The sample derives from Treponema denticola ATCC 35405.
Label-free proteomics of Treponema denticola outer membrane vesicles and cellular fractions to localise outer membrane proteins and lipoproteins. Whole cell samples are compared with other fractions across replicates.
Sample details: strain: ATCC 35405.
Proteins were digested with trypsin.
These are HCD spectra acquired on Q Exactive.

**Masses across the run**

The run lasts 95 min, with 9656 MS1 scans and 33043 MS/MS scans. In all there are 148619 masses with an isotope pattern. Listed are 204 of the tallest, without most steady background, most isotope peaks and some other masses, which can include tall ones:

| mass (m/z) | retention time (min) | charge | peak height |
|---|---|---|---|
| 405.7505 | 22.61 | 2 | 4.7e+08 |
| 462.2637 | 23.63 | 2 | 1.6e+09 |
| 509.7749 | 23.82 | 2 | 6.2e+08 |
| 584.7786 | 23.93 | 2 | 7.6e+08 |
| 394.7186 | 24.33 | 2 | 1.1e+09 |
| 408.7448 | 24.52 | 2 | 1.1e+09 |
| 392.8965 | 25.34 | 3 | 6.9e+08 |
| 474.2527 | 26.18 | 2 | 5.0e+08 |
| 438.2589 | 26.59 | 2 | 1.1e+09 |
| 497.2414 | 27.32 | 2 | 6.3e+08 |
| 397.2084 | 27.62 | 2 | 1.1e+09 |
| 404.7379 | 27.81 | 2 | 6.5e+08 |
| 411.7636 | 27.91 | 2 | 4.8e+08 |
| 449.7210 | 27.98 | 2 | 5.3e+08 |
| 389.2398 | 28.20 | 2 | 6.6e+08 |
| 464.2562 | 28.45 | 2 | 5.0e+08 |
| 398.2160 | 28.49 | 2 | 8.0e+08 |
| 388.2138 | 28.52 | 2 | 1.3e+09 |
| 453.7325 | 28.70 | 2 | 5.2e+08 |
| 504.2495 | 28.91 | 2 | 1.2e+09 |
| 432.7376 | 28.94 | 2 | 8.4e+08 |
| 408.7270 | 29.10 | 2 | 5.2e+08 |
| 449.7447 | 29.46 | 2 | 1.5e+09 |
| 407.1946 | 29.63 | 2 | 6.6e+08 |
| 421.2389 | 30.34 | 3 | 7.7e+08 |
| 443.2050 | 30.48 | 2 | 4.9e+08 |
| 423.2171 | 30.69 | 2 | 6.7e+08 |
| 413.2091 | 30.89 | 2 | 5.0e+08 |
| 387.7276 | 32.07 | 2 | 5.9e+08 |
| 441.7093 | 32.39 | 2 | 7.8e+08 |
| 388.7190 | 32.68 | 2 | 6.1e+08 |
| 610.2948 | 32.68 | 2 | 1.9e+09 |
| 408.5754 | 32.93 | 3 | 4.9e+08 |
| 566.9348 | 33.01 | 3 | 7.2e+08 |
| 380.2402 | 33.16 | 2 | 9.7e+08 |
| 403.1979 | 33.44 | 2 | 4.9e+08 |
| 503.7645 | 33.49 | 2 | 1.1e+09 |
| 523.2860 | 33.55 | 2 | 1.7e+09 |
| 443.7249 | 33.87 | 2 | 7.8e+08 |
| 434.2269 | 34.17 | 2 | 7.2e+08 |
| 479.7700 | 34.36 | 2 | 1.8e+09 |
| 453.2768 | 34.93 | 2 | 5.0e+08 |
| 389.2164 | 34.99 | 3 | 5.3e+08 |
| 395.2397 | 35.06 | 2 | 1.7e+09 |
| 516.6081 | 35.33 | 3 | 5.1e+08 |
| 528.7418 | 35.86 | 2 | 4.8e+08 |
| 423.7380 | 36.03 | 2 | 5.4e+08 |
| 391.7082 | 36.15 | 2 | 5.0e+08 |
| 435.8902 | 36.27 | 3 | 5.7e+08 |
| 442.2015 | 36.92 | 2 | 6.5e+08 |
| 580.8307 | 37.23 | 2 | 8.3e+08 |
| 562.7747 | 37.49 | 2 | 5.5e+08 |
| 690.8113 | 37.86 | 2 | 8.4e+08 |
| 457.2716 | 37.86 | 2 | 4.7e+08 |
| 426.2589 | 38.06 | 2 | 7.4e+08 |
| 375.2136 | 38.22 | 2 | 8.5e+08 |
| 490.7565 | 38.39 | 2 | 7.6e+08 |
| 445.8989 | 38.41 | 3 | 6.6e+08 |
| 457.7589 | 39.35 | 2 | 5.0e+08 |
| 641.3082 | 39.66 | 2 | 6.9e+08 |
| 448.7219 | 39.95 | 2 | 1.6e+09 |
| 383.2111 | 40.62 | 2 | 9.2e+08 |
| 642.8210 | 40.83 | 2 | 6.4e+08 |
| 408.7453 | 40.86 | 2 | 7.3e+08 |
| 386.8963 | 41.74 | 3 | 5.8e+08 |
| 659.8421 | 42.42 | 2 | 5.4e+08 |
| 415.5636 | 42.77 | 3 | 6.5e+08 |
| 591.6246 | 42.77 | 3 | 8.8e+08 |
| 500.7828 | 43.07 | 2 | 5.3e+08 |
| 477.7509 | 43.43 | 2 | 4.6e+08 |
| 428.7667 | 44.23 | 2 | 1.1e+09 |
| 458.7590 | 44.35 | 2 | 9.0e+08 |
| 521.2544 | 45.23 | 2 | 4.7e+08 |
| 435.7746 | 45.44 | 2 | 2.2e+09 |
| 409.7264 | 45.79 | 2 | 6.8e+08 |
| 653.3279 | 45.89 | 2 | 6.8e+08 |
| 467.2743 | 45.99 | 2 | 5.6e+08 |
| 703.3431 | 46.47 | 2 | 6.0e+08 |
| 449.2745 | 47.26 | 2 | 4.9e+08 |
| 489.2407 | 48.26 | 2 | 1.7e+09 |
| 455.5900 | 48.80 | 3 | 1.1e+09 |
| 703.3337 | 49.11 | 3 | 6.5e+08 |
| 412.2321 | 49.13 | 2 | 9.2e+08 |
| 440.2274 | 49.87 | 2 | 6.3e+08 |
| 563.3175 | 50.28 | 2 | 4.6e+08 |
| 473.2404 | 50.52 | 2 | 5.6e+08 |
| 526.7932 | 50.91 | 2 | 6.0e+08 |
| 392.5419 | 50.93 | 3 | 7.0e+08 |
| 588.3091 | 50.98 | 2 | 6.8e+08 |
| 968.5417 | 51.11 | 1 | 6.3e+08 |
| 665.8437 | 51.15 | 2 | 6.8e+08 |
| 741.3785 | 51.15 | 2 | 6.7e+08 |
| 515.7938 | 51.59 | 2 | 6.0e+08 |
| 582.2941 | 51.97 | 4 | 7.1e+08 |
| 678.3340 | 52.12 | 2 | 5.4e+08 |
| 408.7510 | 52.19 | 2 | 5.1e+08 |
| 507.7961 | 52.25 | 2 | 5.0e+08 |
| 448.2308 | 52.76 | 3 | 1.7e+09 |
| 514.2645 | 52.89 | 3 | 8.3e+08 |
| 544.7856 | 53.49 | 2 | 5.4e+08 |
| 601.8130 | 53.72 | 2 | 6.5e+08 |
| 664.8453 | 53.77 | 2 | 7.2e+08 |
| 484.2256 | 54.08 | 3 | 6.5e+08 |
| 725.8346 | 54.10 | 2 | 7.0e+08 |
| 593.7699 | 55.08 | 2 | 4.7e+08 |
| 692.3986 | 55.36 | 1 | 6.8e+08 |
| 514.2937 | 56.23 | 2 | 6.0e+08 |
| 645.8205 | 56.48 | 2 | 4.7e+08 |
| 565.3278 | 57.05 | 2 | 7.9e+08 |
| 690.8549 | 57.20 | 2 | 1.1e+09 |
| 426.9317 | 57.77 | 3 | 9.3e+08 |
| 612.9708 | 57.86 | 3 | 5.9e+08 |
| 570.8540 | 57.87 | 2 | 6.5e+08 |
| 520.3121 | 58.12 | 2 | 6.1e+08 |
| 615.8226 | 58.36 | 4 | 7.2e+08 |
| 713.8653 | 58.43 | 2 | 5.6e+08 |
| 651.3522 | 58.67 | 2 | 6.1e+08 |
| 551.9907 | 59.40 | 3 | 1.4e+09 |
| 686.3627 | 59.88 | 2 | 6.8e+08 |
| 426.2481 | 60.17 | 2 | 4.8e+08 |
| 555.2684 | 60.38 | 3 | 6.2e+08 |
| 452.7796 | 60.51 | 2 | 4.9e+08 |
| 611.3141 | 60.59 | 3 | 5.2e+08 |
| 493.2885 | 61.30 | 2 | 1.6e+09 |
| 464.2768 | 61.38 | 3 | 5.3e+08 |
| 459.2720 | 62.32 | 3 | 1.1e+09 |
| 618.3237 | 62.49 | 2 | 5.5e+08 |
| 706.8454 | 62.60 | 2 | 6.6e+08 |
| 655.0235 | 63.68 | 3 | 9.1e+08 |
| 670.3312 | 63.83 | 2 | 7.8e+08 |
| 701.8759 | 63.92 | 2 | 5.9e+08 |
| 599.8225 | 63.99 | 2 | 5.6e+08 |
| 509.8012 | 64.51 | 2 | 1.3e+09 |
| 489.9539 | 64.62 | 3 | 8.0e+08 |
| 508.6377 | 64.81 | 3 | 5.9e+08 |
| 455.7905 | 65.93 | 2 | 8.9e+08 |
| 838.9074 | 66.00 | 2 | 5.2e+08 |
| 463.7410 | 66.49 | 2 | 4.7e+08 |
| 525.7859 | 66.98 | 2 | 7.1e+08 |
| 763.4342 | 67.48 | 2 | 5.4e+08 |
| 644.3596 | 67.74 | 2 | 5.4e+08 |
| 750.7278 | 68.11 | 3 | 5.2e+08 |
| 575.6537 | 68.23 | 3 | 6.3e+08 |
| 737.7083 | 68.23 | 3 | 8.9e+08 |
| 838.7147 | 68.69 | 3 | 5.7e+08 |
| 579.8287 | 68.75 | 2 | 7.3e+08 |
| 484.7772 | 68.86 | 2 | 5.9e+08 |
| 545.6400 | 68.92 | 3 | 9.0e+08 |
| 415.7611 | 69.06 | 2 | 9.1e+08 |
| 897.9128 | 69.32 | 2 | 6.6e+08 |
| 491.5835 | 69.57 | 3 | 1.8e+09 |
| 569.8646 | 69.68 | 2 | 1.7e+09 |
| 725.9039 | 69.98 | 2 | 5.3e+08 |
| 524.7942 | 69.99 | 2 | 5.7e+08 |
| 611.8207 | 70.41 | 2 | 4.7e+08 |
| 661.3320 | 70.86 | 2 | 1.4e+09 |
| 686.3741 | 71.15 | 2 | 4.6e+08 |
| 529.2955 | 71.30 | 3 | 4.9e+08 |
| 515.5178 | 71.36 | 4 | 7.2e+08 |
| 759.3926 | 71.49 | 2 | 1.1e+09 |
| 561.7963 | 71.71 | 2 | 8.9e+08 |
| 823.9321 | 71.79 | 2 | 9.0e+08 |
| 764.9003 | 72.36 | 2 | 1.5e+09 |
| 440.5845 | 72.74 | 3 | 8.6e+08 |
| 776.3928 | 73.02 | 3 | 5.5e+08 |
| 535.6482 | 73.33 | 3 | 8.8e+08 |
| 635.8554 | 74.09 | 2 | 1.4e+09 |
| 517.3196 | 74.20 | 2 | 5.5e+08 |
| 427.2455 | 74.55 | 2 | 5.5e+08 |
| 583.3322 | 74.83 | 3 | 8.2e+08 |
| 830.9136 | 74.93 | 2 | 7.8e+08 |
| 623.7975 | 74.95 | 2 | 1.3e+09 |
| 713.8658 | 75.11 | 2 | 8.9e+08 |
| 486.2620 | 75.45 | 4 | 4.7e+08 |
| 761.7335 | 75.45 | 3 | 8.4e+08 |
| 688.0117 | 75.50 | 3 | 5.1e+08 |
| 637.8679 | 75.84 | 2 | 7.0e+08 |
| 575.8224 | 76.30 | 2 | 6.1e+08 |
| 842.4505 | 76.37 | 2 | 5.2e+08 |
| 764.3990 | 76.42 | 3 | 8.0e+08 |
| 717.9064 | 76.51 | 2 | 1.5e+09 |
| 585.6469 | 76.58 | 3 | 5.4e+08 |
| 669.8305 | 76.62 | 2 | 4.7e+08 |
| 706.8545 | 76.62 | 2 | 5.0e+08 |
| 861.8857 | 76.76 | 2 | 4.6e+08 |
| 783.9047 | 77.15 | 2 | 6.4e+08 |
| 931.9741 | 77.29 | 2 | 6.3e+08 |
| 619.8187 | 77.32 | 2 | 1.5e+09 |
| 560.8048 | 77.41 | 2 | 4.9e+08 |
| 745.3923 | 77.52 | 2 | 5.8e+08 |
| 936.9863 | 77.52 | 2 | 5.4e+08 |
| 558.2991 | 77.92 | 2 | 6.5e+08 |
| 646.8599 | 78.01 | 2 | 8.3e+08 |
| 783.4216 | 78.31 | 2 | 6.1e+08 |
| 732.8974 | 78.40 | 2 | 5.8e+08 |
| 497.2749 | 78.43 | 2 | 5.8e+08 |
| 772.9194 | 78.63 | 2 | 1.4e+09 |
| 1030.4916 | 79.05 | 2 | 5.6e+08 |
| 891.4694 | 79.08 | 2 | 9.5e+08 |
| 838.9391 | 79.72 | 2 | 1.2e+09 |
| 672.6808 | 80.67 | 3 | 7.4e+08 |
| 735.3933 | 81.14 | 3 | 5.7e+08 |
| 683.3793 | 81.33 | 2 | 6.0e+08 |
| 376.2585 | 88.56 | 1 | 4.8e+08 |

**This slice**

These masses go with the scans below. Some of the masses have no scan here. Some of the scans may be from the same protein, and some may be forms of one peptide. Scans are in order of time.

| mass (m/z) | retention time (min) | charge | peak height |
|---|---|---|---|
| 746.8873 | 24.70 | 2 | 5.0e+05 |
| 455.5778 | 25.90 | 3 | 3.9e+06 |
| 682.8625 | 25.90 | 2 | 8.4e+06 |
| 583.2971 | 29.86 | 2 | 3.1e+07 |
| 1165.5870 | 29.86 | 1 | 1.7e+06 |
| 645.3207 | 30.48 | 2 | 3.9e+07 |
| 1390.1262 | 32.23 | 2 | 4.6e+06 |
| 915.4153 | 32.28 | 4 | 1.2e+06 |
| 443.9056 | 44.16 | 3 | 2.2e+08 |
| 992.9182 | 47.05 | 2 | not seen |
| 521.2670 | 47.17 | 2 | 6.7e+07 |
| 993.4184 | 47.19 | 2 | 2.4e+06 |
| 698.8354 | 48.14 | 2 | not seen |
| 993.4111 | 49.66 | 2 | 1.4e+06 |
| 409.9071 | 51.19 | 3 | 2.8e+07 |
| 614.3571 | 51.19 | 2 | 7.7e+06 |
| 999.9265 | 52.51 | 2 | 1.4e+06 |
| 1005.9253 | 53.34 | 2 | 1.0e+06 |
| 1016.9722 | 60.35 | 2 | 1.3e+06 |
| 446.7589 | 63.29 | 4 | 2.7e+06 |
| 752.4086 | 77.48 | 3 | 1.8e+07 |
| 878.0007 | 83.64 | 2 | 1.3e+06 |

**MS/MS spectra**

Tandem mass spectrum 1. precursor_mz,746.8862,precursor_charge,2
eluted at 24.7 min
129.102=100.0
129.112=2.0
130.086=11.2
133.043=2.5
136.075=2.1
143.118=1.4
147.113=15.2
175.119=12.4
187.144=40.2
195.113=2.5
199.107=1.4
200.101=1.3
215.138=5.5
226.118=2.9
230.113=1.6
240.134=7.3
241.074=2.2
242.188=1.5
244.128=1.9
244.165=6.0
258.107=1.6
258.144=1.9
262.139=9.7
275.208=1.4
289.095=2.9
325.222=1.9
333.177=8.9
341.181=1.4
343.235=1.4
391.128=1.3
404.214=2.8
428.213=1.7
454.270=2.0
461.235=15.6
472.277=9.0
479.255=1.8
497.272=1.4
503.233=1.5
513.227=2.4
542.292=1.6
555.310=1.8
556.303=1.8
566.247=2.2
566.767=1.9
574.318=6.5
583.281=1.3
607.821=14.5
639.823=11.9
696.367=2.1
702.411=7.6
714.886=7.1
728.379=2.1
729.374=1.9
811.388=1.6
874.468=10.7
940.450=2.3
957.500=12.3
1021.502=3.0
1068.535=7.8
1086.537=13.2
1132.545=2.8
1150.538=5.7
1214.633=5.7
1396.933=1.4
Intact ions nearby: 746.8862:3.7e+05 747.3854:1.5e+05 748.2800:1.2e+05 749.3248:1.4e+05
Fragment assignments: 147.113 (y1); 262.139 (y2); 333.177 (y3); 404.214 (y4); 461.235 (y5); 574.318 (y6); 702.411 (y7); 874.468 (y9); 1021.502 (y10); 1150.538 (y11); 639.823 (y12²⁺); 696.367 (y13²⁺); 215.138 (b2); 343.235 (b3); 472.277 (b4); 129.102 (y1-H2O); 130.086 (y1-NH3); 244.128 (y2-H2O); 556.303 (y6-H2O); 957.500 (y10-CH4SO); 1086.537 (y11-CH4SO); 1132.545 (y11-H2O); 566.767 (y11-H2O²⁺); 1214.633 (y12-CH4SO); 607.821 (y12-CH4SO²⁺); 325.222 (b3-H2O); 454.270 (b4-H2O); 555.310 (b5-CH4SO); 187.144 (a2); 714.886 (parent-CH4SO²⁺); 200.101 (int(GAA)); 240.134 (int(KE-H2O)); 242.188 (int(LK)); 258.107 (int(AAD)); 258.144 (int(KE))
Likeliest peptide: TLKEM(ox)GDKIGAADK 0.99
Protein: Chaperone protein DnaK (dnaK, Q73Q16)

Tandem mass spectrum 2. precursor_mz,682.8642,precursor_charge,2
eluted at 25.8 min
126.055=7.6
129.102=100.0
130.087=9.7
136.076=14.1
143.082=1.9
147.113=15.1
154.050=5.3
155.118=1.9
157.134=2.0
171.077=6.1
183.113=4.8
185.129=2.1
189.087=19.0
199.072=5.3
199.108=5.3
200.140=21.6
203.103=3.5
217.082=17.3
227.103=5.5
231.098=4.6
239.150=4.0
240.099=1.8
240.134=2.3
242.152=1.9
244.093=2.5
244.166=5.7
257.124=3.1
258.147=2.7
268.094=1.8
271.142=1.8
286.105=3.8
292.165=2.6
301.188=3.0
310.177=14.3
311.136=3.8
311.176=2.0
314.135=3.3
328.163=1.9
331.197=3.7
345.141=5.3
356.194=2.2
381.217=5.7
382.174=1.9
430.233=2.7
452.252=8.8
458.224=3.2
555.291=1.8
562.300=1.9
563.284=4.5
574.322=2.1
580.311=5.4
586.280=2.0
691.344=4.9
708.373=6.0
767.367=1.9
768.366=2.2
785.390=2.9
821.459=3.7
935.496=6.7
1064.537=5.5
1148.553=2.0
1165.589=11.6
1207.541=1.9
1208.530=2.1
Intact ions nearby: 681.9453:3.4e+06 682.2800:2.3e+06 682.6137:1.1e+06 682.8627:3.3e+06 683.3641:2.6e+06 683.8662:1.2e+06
Fragment assignments: 147.113 (y1); 310.177 (y2); 381.217 (y3); 452.252 (y4); 580.311 (y5); 708.373 (y6); 821.459 (y7); 935.496 (y8); 1064.537 (y9); 1165.589 (y10); 200.140 (b2); 301.188 (b3); 430.233 (b4); 129.102 (y1-H2O); 130.087 (y1-NH3); 292.165 (y2-H2O); 563.284 (y5-NH3); 691.344 (y6-NH3); 1148.553 (y10-NH3); 183.113 (b2-NH3); 271.142 (int(QAA)); 328.163 (int(QQA)); 345.141 (int(TEN)); 356.194 (int(NLQ)); 458.224 (int(TENL)); 136.076 (immonium Y)
Likeliest peptide: AKTENLQQAAYK 0.99
Protein: Chaperone protein DnaK (dnaK, Q73Q16)

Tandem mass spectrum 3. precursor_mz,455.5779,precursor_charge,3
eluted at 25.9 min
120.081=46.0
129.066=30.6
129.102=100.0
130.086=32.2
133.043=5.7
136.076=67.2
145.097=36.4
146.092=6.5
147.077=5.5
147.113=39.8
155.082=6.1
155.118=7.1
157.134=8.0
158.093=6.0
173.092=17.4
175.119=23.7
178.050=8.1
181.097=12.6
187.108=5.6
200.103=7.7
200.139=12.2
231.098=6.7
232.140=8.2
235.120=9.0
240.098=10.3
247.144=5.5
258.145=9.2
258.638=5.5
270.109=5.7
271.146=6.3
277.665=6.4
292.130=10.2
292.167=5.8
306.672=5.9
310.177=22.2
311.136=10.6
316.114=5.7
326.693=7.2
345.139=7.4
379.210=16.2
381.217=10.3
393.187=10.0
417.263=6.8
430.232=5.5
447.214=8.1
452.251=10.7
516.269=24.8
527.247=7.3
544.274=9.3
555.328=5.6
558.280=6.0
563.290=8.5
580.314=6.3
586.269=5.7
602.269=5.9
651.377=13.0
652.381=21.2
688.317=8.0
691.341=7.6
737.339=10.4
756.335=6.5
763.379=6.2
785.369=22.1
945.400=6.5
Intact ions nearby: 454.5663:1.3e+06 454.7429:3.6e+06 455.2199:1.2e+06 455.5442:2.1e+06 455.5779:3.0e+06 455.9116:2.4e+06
The same neutral mass as scan 2, in a different charge state and at about the same time. Shared peaks include that scan's b2, b4, y1, y2, y3, y4 and y5.
Fragment assignments: 147.113 (y1); 310.177 (y2); 381.217 (y3); 452.251 (y4); 580.314 (y5); 200.139 (b2); 430.232 (b4); 544.274 (b5); 129.102 (y1-H2O); 130.086 (y1-NH3); 147.077 (y2-NH3²⁺); 563.290 (y5-NH3); 691.341 (y6-NH3); 527.247 (b5-NH3); 345.139 (int(TEN)); 136.076 (immonium Y)
Likeliest peptide: AKTENLQQAAYK 0.99
Protein: Chaperone protein DnaK (dnaK, Q73Q16)
Likely interfering peptide: KYQC(cam)PGDHFGR [z=3] - 175.119 (y1); 232.140 (y2); 292.167 (b2); 379.210 (y3); 516.269 (y4); 688.317 (y6); 785.369 (y7); 945.400 (y8)

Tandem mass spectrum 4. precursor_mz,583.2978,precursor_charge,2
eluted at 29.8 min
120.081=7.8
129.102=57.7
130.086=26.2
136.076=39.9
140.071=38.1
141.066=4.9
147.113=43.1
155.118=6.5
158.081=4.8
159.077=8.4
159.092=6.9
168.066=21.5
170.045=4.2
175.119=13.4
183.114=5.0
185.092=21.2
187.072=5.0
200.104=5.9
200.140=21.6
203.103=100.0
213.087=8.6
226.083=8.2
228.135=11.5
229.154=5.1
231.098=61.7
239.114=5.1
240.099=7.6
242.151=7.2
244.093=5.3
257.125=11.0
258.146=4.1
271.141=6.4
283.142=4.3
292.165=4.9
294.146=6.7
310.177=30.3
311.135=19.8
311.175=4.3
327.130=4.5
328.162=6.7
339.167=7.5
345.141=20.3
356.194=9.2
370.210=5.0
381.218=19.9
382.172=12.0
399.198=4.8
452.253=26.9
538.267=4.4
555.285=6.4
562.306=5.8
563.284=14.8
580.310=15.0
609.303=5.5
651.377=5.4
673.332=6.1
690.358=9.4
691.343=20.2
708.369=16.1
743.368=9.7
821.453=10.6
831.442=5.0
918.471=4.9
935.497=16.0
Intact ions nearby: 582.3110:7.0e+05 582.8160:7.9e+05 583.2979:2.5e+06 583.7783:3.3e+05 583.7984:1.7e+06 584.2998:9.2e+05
Relative to scan 3, the neutral mass is about 199.13 Da lighter. The peaks in common include scan 3's y1, y2, y3, y4 and y5. Moved by the same mass: scan 3's b4 to 231.098 (b2 here), b5 to 345.141 (b3 here).
Fragment assignments: 147.113 (y1); 310.177 (y2); 381.218 (y3); 452.253 (y4); 580.310 (y5); 708.369 (y6); 821.453 (y7); 935.497 (y8); 231.098 (b2); 345.141 (b3); 129.102 (y1-H2O); 130.086 (y1-NH3); 292.165 (y2-H2O); 563.284 (y5-NH3); 691.343 (y6-NH3); 918.471 (y8-NH3); 213.087 (b2-H2O); 327.130 (b3-H2O); 203.103 (a2); 200.104 (int(QA)); 200.140 (int(NL-CO)); 226.083 (int(EN-H2O)); 228.135 (int(NL)); 242.151 (int(LQ)); 244.093 (int(EN)); 257.125 (int(QQ)); 271.141 (int(QAA)); 328.162 (int(QQA)); 356.194 (int(NLQ)); 370.210 (int(LQQ)); 399.198 (int(QQAA)); 136.076 (immonium Y)
Likeliest peptide: TENLQQAAYK 0.99
Protein: Chaperone protein DnaK (dnaK, Q73Q16)

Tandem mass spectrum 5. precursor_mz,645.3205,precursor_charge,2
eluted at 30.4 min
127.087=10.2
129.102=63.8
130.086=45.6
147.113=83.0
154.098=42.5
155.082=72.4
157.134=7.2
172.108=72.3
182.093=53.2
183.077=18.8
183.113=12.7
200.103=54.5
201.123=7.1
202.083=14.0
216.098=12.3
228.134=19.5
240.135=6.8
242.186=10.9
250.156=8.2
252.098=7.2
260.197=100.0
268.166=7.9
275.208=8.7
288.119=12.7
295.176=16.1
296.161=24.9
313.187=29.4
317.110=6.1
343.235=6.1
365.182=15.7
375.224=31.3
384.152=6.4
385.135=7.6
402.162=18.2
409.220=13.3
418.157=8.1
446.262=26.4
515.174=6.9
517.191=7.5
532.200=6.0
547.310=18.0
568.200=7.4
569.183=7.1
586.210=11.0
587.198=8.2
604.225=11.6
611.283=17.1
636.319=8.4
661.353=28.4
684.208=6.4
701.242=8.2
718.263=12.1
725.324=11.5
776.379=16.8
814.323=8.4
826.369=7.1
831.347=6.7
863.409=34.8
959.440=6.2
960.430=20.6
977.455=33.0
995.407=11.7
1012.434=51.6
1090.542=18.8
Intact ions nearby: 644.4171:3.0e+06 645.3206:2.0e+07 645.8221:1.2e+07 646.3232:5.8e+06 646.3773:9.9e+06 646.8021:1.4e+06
Fragment assignments: 147.113 (y1); 260.197 (y2); 375.224 (y3); 446.262 (y4); 547.310 (y5); 661.353 (y6); 776.379 (y7); 863.409 (y8); 977.455 (y9); 1090.542 (y10); 200.103 (b2); 313.187 (b3); 129.102 (y1-H2O); 130.086 (y1-NH3); 242.186 (y2-H2O); 959.440 (y9-H2O); 960.430 (y9-NH3); 182.093 (b2-H2O); 183.077 (b2-NH3); 295.176 (b3-H2O); 296.161 (b3-NH3); 409.220 (b4-H2O); 611.283 (b6-H2O); 725.324 (b7-H2O); 826.369 (b8-H2O); 1012.434 (b10-H2O); 172.108 (a2); 636.319 (parent-H2O²⁺); 202.083 (int(NS)); 216.098 (int(NT)); 228.134 (int(LN)); 288.119 (int(TAD)); 317.110 (int(NSD)); 402.162 (int(DNTA)); 418.157 (int(SDNT))
Likeliest peptide: QALNSDNTADIK 0.99
Protein: Chaperone protein DnaK (dnaK, Q73Q16)

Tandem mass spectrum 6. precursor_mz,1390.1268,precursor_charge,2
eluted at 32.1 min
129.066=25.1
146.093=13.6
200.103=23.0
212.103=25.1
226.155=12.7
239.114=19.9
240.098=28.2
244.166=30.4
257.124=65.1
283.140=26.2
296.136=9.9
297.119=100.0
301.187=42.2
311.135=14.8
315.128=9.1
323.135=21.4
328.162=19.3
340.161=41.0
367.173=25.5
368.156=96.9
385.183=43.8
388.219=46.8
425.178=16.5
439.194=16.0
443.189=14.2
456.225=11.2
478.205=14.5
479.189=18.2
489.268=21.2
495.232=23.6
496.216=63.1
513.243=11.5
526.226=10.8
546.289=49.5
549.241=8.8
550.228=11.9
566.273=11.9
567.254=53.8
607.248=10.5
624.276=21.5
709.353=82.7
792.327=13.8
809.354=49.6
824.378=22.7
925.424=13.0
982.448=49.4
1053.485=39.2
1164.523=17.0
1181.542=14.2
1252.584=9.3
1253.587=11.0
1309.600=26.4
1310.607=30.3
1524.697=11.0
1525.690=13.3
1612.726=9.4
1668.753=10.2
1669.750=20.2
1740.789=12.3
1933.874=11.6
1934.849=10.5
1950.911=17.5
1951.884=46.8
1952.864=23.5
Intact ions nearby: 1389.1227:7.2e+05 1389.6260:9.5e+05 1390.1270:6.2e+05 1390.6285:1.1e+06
Fragment assignments: 244.166 (y2); 301.187 (y3); 388.219 (y4); 489.268 (y5); 546.289 (y6); 709.353 (y7); 824.378 (y8); 925.424 (y9); 982.448 (y10); 1053.485 (y11); 1181.542 (y12); 1252.584 (y13); 1309.600 (y14); 1524.697 (y16); 1668.753 (y18); 257.124 (b2); 385.183 (b4); 513.243 (b5); 226.155 (y2-H2O); 1164.523 (y12-NH3); 239.114 (b2-H2O); 240.098 (b2-NH3); 296.136 (b3-H2O); 297.119 (b3-NH3); 367.173 (b4-H2O); 368.156 (b4-NH3); 495.232 (b5-H2O); 496.216 (b5-NH3); 566.273 (b6-H2O); 567.254 (b6-NH3); 624.276 (b7-NH3); 809.354 (b9-H2O); 129.066 (int(GA)); 200.103 (int(AQ)); 212.103 (int(PN)); 283.140 (int(PNA)); 315.128 (int(AGAD)); 328.162 (int(GAQA)); 340.161 (int(PNAG)); 1253.587 (y13 13C); 1310.607 (y14 13C); 1525.690 (y16 13C); 1669.750 (y18 13C)
Likeliest peptide: QQGAQAGADPNAGSSQGAQAGTDYGTSGPK with an M+2 precursor 0.70 / QQGAQAGADPNAGSSQ(deam)GAQAGTDYGTSGPK with an M+1 precursor 0.25 / QQGAQAGADPN(deam)AGSSQGAQAGTDYGTSGPK with an M+1 precursor 0.05
Protein: Chaperone protein DnaK (dnaK, Q73Q16)

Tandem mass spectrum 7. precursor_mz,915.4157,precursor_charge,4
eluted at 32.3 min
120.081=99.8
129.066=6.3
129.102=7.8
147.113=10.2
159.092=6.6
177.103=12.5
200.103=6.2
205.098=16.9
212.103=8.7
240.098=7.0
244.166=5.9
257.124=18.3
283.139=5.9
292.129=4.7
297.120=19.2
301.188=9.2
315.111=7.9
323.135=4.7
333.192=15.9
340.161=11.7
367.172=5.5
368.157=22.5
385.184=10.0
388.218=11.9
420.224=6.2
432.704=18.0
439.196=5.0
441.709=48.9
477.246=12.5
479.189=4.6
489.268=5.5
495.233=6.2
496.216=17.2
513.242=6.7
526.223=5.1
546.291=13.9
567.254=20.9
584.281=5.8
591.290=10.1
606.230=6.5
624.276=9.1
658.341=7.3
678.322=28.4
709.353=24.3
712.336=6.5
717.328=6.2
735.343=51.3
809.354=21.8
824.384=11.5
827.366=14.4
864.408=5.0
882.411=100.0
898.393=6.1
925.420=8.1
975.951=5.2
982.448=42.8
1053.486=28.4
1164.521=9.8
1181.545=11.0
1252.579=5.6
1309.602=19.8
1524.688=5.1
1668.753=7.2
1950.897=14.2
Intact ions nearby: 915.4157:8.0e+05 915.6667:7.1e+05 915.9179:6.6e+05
Fragment assignments: 147.113 (y1); 244.166 (y2); 301.188 (y3); 388.218 (y4); 489.268 (y5); 546.291 (y6); 709.353 (y7); 824.384 (y8); 925.420 (y9); 982.448 (y10); 1053.486 (y11); 1181.545 (y12); 1252.579 (y13); 1309.602 (y14); 1524.688 (y16); 1668.753 (y18); 1950.897 (y21); 975.951 (y21²⁺); 129.102 (y1-H2O); 1164.521 (y12-NH3); 200.103 (int(AGA)); 257.124 (int(QGA)); 283.139 (int(PNA)); 340.161 (int(PNAG)); 385.184 (int(QQGA)); 420.224 (int(YKQ))
Likeliest peptide: IAEEM(ox)YKQQGAQAGADPNAGSSQGAQAGTDYGTSGPK with an M+1 precursor 0.85 / something unlisted 0.15
Protein: Chaperone protein DnaK (dnaK, Q73Q16)

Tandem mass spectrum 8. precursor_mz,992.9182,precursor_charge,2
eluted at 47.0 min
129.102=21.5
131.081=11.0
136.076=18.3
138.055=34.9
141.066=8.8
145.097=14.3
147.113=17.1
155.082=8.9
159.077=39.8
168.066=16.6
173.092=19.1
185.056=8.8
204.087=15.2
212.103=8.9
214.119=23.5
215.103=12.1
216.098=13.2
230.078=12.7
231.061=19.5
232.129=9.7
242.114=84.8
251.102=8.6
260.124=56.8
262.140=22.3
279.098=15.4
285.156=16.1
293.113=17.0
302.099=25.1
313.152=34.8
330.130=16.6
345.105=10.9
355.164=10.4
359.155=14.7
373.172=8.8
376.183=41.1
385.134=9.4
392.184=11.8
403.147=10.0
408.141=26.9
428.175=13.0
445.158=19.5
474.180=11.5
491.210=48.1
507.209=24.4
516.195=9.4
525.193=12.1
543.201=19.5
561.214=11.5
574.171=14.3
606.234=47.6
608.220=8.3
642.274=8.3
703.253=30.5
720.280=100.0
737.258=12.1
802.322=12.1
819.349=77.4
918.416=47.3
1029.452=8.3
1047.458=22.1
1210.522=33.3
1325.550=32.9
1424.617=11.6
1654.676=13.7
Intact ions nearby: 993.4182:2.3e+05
Fragment assignments: 147.113 (y1); 262.140 (y2); 376.183 (y3); 491.210 (y4); 606.234 (y5); 720.280 (y6); 819.349 (y7); 918.416 (y8); 1047.458 (y9); 1210.522 (y10); 1325.550 (y11); 1424.617 (y12); 1654.676 (y14); 159.077 (b2); 260.124 (b3); 561.214 (b6); 129.102 (y1-H2O); 359.155 (y3-NH3); 474.180 (y4-NH3); 703.253 (y6-NH3); 802.322 (y7-NH3); 1029.452 (y9-H2O); 141.066 (b2-H2O); 242.114 (b3-H2O); 313.152 (b4-H2O); 428.175 (b5-H2O); 543.201 (b6-H2O); 642.274 (b7-H2O); 131.081 (a2); 232.129 (a3); 145.097 (int(TA-CO)); 155.082 (int(TA-H2O)); 173.092 (int(TA)); 214.119 (int(VN)); 215.103 (int(DV)); 230.078 (int(ND)); 231.061 (int(DD)); 251.102 (int(DY-CO)); 279.098 (int(DY)); 293.113 (int(YE)); 302.099 (int(ADD)); 330.130 (int(DDV)); 345.105 (int(NDD)); 392.184 (int(YEV)); 403.147 (int(TADD)); 408.141 (int(DYE)); 445.158 (int(DDVD)); 507.209 (int(VDYE)); 136.076 (immonium Y)
Likeliest peptide: TGTADDVDYEVVNDDNDK 0.99
Protein: Chaperone protein DnaK (dnaK, Q73Q16)

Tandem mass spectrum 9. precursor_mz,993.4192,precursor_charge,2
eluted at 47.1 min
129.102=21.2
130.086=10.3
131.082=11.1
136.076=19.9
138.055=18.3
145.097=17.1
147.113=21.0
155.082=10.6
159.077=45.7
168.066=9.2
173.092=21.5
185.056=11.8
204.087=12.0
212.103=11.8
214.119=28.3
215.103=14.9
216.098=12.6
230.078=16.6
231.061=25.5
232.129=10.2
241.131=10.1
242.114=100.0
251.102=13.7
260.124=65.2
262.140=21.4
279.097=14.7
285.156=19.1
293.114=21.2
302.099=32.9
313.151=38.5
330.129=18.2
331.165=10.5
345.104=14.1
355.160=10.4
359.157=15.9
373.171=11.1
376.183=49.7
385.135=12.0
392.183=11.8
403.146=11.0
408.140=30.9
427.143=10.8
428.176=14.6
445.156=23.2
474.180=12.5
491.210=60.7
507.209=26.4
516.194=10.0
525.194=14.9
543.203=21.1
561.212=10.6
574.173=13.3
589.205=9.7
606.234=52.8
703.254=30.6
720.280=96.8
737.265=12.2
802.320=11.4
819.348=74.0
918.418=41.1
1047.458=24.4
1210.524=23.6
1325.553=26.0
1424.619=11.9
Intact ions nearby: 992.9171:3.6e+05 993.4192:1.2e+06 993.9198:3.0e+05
Fragment assignments: 147.113 (y1); 262.140 (y2); 376.183 (y3); 491.210 (y4); 606.234 (y5); 720.280 (y6); 819.348 (y7); 918.418 (y8); 1047.458 (y9); 1210.524 (y10); 1325.553 (y11); 1424.619 (y12); 159.077 (b2); 260.124 (b3); 331.165 (b4); 561.212 (b6); 129.102 (y1-H2O); 130.086 (y1-NH3); 359.157 (y3-NH3); 474.180 (y4-NH3); 589.205 (y5-NH3); 703.254 (y6-NH3); 802.320 (y7-NH3); 242.114 (b3-H2O); 313.151 (b4-H2O); 428.176 (b5-H2O); 543.203 (b6-H2O); 131.082 (a2); 232.129 (a3); 145.097 (int(TA-CO)); 155.082 (int(TA-H2O)); 173.092 (int(TA)); 214.119 (int(VN)); 215.103 (int(DV)); 230.078 (int(ND)); 231.061 (int(DD)); 251.102 (int(DY-CO)); 279.097 (int(DY)); 293.114 (int(YE)); 302.099 (int(ADD)); 330.129 (int(DDV)); 345.104 (int(NDD)); 392.183 (int(YEV)); 403.146 (int(TADD)); 408.140 (int(DYE)); 445.156 (int(DDVD)); 507.209 (int(VDYE)); 136.076 (immonium Y)
Likeliest peptide: TGTADDVDYEVVNDDNDK with an M+1 precursor 0.99
Protein: Chaperone protein DnaK (dnaK, Q73Q16)

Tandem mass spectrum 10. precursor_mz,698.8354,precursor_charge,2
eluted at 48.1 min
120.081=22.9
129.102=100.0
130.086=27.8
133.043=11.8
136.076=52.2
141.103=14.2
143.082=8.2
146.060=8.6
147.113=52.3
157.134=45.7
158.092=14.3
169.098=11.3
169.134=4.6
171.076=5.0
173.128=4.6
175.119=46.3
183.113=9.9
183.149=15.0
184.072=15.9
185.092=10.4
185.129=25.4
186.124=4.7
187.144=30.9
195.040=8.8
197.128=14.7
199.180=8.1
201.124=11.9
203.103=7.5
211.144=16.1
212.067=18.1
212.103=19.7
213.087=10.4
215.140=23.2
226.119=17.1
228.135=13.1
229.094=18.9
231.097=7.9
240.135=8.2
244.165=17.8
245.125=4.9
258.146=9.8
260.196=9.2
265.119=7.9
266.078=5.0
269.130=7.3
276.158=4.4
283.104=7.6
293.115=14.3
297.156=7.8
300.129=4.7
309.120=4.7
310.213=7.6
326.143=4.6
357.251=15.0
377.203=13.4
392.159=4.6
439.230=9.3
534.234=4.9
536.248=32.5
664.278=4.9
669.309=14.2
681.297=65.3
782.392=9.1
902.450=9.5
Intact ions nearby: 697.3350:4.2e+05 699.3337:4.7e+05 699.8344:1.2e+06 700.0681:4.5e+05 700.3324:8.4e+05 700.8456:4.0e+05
Fragment assignments: 147.113 (y1); 276.158 (y2); 377.203 (y3); 669.309 (y5); 782.392 (y6); 229.094 (b2); 300.129 (b3); 129.102 (y1-H2O); 130.086 (y1-NH3); 258.146 (y2-H2O); 439.230 (y7-H2O²⁺); 212.067 (b2-NH3); 283.104 (b3-NH3); 136.076 (immonium Y)
Likeliest peptide: NNADSLIYQ(deam)TEK 0.98
Protein: Chaperone protein DnaK (dnaK, Q73Q16)

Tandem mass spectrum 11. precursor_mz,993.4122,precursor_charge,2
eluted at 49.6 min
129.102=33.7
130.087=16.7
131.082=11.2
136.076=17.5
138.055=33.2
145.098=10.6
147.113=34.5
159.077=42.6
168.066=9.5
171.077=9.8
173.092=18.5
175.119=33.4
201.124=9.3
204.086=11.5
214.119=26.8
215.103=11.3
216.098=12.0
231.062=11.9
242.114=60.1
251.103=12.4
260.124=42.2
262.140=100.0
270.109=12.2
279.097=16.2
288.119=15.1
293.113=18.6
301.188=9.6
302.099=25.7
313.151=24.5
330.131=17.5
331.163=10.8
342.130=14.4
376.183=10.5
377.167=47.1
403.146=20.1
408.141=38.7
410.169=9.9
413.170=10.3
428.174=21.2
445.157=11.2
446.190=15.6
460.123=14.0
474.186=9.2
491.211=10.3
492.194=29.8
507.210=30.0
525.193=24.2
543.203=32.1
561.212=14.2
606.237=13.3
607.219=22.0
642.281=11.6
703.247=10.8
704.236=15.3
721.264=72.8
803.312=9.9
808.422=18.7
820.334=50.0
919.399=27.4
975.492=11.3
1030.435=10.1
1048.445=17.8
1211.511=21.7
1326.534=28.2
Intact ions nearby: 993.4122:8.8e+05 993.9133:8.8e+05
Relative to scan 8, the neutral mass is about 0.99 Da heavier. Shared peaks include that scan's b2, b3, b6, y1 and y2. Moved by the same mass: scan 8's y3 to 377.167, y4 to 492.194, y5 to 607.219, y6 to 721.264, y7 to 820.334.
Fragment assignments: 147.113 (y1); 262.140 (y2); 377.167 (y3); 492.194 (y4); 607.219 (y5); 721.264 (y6); 820.334 (y7); 919.399 (y8); 1048.445 (y9); 1211.511 (y10); 1326.534 (y11); 159.077 (b2); 260.124 (b3); 331.163 (b4); 446.190 (b5); 561.212 (b6); 129.102 (y1-H2O); 130.087 (y1-NH3); 474.186 (y4-H2O); 703.247 (y6-H2O); 704.236 (y6-NH3); 803.312 (y7-NH3); 1030.435 (y9-H2O); 242.114 (b3-H2O); 313.151 (b4-H2O); 428.174 (b5-H2O); 543.203 (b6-H2O); 131.082 (a2); 145.098 (int(TA-CO)); 173.092 (int(TA)); 214.119 (int(VN)); 215.103 (int(DV)); 231.062 (int(DD)); 251.103 (int(DY-CO)); 270.109 (int(TAD-H2O)); 279.097 (int(DY)); 288.119 (int(TAD)); 293.113 (int(YE)); 302.099 (int(ADD)); 330.131 (int(DDV)); 403.146 (int(TADD)); 408.141 (int(DYE)); 445.157 (int(DDVD)); 507.210 (int(VDYE)); 136.076 (immonium Y)
Likeliest peptide: TGTADDVDYEVVNDDN(deam)DK 0.95
Protein: Chaperone protein DnaK (dnaK, Q73Q16)

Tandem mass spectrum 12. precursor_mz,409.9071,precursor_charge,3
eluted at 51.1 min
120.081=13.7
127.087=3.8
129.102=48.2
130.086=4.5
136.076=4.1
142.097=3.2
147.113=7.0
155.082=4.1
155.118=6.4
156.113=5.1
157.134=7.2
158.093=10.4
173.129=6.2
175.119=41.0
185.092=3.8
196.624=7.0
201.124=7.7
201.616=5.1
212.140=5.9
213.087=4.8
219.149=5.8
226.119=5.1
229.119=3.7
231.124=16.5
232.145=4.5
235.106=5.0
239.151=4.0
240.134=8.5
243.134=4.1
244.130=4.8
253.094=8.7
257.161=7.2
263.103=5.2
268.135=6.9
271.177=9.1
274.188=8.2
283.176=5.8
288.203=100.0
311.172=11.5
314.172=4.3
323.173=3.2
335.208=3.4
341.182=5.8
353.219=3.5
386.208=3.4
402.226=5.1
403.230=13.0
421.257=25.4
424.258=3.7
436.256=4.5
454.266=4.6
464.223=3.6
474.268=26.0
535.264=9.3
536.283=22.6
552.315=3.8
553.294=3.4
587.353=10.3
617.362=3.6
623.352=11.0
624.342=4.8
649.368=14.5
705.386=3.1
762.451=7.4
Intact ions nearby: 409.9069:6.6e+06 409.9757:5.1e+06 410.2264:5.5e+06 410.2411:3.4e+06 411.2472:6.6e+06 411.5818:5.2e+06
Fragment assignments: 175.119 (y1); 288.203 (y2); 403.230 (y3); 474.268 (y4); 587.353 (y5); 257.161 (b2); 158.093 (y1-NH3); 271.177 (y2-NH3); 386.208 (y3-NH3); 239.151 (b2-H2O); 240.134 (b2-NH3); 120.081 (b2-H2O²⁺); 353.219 (b3-NH3); 552.315 (b5-H2O); 553.294 (b5-NH3); 623.352 (b6-H2O); 624.342 (b6-NH3); 201.124 (int(DL-CO)); 229.119 (int(DL)); 243.134 (int(IE)); 314.172 (int(IEA))
Likeliest peptide: QKIEAAIADLR 0.99
Protein: Chaperone protein DnaK (dnaK, Q73Q16)

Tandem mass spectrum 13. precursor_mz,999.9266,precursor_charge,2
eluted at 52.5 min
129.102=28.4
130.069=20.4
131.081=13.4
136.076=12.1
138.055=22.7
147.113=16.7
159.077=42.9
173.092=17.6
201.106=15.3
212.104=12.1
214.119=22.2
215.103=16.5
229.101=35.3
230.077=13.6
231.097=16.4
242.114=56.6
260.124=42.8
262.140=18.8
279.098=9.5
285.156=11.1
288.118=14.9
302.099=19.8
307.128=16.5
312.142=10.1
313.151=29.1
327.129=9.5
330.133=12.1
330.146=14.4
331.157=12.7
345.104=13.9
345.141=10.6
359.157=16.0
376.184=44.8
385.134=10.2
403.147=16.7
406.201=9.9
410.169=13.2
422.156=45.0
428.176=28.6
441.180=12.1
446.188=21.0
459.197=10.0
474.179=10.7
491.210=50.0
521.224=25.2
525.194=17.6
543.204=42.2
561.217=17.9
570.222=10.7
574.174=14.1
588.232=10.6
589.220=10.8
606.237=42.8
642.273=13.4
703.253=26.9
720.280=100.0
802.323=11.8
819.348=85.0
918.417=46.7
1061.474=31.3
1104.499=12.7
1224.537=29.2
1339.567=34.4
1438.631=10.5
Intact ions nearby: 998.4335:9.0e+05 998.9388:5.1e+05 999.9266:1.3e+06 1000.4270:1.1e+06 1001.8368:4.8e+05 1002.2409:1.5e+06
Against scan 8, the neutral mass is about 14.02 Da heavier. Shared peaks include that scan's y1, y2, y3, y4, y5, y6, y7 and y8. Shifted by that mass: scan 8's y9 to 1061.474, y10 to 1224.537, y11 to 1339.567, y12 to 1438.631.
Fragment assignments: 147.113 (y1); 262.140 (y2); 376.184 (y3); 491.210 (y4); 606.237 (y5); 720.280 (y6); 819.348 (y7); 918.417 (y8); 1061.474 (y9); 1224.537 (y10); 1339.567 (y11); 1438.631 (y12); 159.077 (b2); 260.124 (b3); 446.188 (b5); 561.217 (b6); 129.102 (y1-H2O); 359.157 (y3-NH3); 474.179 (y4-NH3); 588.232 (y5-H2O); 703.253 (y6-NH3); 802.323 (y7-NH3); 242.114 (b3-H2O); 313.151 (b4-H2O); 428.176 (b5-H2O); 543.204 (b6-H2O); 642.273 (b7-H2O); 131.081 (a2); 173.092 (int(TA)); 214.119 (int(VN)); 215.103 (int(DV)); 230.077 (int(ND)); 279.098 (int(DY)); 288.118 (int(TAD)); 302.099 (int(ADD)); 307.128 (int(YE(me))); 345.104 (int(NDD)); 345.141 (int(GTAD)); 403.147 (int(TADD)); 406.201 (int(YE(me)V)); 422.156 (int(DYE(me))); 521.224 (int(VDYE(me))); 136.076 (immonium Y)
Likeliest peptide: TGTADDVDYE(me)VVNDDNDK 0.90
Protein: Chaperone protein DnaK (dnaK, Q73Q16)

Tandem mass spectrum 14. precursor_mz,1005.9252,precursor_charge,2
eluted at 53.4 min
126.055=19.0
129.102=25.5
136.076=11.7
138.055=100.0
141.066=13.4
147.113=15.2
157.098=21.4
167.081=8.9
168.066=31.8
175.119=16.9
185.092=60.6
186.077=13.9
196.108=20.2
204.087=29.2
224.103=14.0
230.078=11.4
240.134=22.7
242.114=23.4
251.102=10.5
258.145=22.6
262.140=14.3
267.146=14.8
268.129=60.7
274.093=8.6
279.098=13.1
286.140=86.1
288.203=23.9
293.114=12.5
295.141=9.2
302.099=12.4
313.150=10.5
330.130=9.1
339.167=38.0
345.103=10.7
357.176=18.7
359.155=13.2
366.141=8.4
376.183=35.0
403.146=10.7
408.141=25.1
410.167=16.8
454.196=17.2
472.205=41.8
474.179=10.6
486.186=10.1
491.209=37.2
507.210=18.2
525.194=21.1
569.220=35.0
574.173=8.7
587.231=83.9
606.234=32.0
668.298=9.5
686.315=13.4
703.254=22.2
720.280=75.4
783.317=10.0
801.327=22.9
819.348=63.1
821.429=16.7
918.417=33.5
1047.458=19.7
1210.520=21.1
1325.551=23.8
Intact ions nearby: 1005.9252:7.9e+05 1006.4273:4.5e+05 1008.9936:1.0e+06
Against scan 8, the neutral mass is about 26.01 Da heavier. Recurring here: that scan's y4, y5, y6, y7, y8, y9, y10 and y11. Moved by the same mass: that scan's b2 to 185.092, b3 to 286.140, b6 to 587.231.
Fragment assignments: 147.113 (y1); 262.140 (y2); 376.183 (y3); 491.209 (y4); 606.234 (y5); 720.280 (y6); 819.348 (y7); 918.417 (y8); 1047.458 (y9); 1210.520 (y10); 1325.551 (y11); 185.092 (b2); 286.140 (b3); 357.176 (b4); 472.205 (b5); 587.231 (b6); 801.327 (b8); 129.102 (y1-H2O); 359.155 (y3-NH3); 474.179 (y4-NH3); 703.254 (y6-NH3); 167.081 (b2-H2O); 268.129 (b3-H2O); 339.167 (b4-H2O); 454.196 (b5-H2O); 569.220 (b6-H2O); 783.317 (b8-H2O); 157.098 (a2); 258.145 (a3); 230.078 (int(ND)); 251.102 (int(DY-CO)); 279.098 (int(DY)); 293.114 (int(YE)); 302.099 (int(ADD)); 330.130 (int(DDV)); 345.103 (int(NDD)); 403.146 (int(TADD)); 408.141 (int(DYE)); 507.210 (int(VDYE)); 136.076 (immonium Y)
Likeliest peptide: (+26)-TGTADDVDYEVVNDDNDK 0.90
Protein: Chaperone protein DnaK (dnaK, Q73Q16)

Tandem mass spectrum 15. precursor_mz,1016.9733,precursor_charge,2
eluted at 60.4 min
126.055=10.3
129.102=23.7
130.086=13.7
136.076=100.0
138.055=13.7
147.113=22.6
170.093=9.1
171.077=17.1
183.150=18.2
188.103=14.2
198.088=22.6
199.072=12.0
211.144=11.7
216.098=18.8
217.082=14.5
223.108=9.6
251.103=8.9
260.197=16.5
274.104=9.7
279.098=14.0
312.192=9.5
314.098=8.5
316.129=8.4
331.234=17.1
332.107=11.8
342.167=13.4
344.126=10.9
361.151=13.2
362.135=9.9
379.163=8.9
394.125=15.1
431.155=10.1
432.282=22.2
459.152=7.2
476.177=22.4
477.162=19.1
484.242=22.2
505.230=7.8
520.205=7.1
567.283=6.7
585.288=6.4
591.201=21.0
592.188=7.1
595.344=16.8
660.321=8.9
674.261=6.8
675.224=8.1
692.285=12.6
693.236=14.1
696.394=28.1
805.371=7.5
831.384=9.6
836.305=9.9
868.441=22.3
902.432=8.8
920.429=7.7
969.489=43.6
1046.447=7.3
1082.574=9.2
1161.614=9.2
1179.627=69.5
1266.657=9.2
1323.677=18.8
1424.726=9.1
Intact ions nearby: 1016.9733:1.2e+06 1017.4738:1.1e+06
Fragment assignments: 147.113 (y1); 260.197 (y2); 331.234 (y3); 432.282 (y4); 595.344 (y5); 696.394 (y6); 868.441 (y8); 969.489 (y9); 1082.574 (y10); 1179.627 (y11); 1266.657 (y12); 1323.677 (y13); 1424.726 (y14); 216.098 (b2); 379.163 (b3); 129.102 (y1-H2O); 130.086 (y1-NH3); 1161.614 (y11-H2O); 198.088 (b2-H2O); 199.072 (b2-NH3); 361.151 (b3-H2O); 362.135 (b3-NH3); 476.177 (b4-H2O); 477.162 (b4-NH3); 591.201 (b5-H2O); 592.188 (b5-NH3); 693.236 (b6-NH3); 836.305 (b8-H2O); 1046.447 (b10-H2O); 188.103 (a2); 183.150 (int(PI-CO)); 211.144 (int(PI)); 217.082 (int(DT)); 223.108 (int(SY-CO)); 251.103 (int(SY)); 274.104 (int(DTG)); 279.098 (int(YD)); 312.192 (int(PIT)); 314.098 (int(DDT-H2O)); 332.107 (int(DDT)); 394.125 (int(YDD)); 484.242 (int(PITGD)); 585.288 (int(PITGDT)); 136.076 (immonium Y)
Likeliest peptide: QSYDDTGSPITGDTYTALK 0.99
Protein: Antitoxin SocA-like Panacea domain-containing protein (TDE_1996, Q73L69)

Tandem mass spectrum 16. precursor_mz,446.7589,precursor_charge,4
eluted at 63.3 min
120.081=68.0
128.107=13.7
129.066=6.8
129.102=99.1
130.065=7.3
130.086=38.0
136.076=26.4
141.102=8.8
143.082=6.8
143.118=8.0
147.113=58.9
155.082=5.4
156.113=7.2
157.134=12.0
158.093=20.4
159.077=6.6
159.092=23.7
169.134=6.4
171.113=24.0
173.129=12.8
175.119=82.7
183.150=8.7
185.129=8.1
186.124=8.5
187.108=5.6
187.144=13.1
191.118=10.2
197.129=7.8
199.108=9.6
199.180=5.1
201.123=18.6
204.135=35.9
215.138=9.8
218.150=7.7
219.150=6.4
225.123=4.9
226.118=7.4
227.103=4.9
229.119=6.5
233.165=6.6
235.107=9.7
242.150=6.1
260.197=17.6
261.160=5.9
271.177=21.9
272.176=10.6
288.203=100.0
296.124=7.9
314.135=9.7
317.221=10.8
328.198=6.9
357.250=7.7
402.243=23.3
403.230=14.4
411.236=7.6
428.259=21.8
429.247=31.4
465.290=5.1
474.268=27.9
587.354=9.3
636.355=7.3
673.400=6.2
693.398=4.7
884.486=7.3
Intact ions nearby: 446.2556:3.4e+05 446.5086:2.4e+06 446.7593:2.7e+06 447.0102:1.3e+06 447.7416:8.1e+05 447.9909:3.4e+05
Fragment assignments: 175.119 (y1); 288.203 (y2); 403.230 (y3); 474.268 (y4); 587.354 (y5); 171.113 (b2); 242.150 (b3); 158.093 (y1-NH3); 271.177 (y2-NH3); 143.118 (a2)
Likeliest peptide: IGAADKQKIEAAIADLR with an M+1 precursor 0.90
Protein: Chaperone protein DnaK (dnaK, Q73Q16)

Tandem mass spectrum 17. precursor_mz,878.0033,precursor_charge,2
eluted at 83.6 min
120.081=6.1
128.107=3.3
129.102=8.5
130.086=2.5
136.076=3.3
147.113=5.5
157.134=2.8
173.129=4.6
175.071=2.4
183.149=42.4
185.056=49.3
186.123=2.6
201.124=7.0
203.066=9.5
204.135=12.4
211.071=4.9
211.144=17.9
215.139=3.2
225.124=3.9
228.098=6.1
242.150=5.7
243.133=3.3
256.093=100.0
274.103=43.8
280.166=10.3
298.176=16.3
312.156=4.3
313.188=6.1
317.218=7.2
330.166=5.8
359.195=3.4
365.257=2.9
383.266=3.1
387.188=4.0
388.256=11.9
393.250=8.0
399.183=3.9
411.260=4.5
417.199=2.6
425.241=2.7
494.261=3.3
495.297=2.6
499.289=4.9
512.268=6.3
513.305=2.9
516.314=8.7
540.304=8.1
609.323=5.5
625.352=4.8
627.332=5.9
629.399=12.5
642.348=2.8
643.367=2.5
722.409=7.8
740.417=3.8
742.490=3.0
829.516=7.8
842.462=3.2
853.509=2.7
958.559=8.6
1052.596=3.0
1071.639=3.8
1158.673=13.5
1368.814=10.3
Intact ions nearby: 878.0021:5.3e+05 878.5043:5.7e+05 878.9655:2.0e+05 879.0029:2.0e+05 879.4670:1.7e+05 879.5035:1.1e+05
Fragment assignments: 147.113 (y1); 204.135 (y2); 317.218 (y3); 388.256 (y4); 516.314 (y5); 629.399 (y6); 742.490 (y7); 829.516 (y8); 958.559 (y9); 1071.639 (y10); 1158.673 (y11); 1368.814 (y13); 203.066 (b2); 274.103 (b3); 387.188 (b4); 129.102 (y1-H2O); 130.086 (y1-NH3); 186.123 (y2-H2O); 499.289 (y5-NH3); 185.056 (b2-H2O); 256.093 (b3-H2O); 175.071 (a2); 359.195 (a4); 173.129 (int(IS-CO)); 183.149 (int(LP-CO)); 201.124 (int(IS)); 211.144 (int(LP)); 215.139 (int(IE-CO)); 225.124 (int(IE-H2O)); 242.150 (int(LQ)); 243.133 (int(IE)); 280.166 (int(PIS-H2O)); 298.176 (int(PIS)); 312.156 (int(SIE-H2O)); 313.188 (int(LQA)); 330.166 (int(SIE)); 411.260 (int(LPIS)); 417.199 (int(SIES)); 540.304 (int(PISIE)); 627.332 (int(PISIES))
Likeliest peptide: DSALPISIESILQALGK 0.99
Protein: Antitoxin SocA-like Panacea domain-containing protein (TDE_1996, Q73L69)

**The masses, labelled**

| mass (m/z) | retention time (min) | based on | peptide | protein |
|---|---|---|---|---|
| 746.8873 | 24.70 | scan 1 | TLKEM(ox)GDKIGAADK | dnaK |
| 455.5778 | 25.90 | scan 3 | AKTENLQQAAYK | dnaK |
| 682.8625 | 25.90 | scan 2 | AKTENLQQAAYK | dnaK |
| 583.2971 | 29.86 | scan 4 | TENLQQAAYK | dnaK |
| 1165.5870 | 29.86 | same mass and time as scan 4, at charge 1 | TENLQQAAYK | dnaK |
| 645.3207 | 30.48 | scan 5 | QALNSDNTADIK | dnaK |
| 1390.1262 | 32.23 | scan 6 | QQGAQAGADPNAGSSQGAQAGTDYGTSGPK with an M+2 precursor (uncertain) | dnaK |
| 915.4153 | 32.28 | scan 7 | IAEEM(ox)YKQQGAQAGADPNAGSSQGAQAGTDYGTSGPK with an M+1 precursor | dnaK |
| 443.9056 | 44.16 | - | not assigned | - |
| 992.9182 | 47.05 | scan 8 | TGTADDVDYEVVNDDNDK | dnaK |
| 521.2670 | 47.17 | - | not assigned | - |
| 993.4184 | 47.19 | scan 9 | TGTADDVDYEVVNDDNDK with an M+1 precursor | dnaK |
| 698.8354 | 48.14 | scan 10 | NNADSLIYQ(deam)TEK | dnaK |
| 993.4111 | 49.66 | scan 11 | TGTADDVDYEVVNDDN(deam)DK | dnaK |
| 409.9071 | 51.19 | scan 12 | QKIEAAIADLR | dnaK |
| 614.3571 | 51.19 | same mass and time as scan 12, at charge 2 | QKIEAAIADLR | dnaK |
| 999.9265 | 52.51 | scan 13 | TGTADDVDYE(me)VVNDDNDK | dnaK |
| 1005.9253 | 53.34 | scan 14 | (+26)-TGTADDVDYEVVNDDNDK | dnaK |
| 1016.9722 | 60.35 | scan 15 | QSYDDTGSPITGDTYTALK | Antitoxin SocA-like Panacea domain-containing protein (Q73L69) |
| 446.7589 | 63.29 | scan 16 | IGAADKQKIEAAIADLR with an M+1 precursor | dnaK |
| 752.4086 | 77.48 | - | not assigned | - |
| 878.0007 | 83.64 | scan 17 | DSALPISIESILQALGK | Antitoxin SocA-like Panacea domain-containing protein (Q73L69) |

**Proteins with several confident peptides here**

- Scans 1, 2, 3, 4, 5, 6, 7, 8, 9, 10, 11, 12, 13, 14 and 16: 10 peptides of Chaperone protein DnaK (dnaK, Q73Q16). These scans cover residues 531-646 of its 646 residues.
- Scans 15 and 17: 2 peptides of Antitoxin SocA-like Panacea domain-containing protein (TDE_1996, Q73L69). These scans cover residues 36-54 and 140-156 of its 186 residues.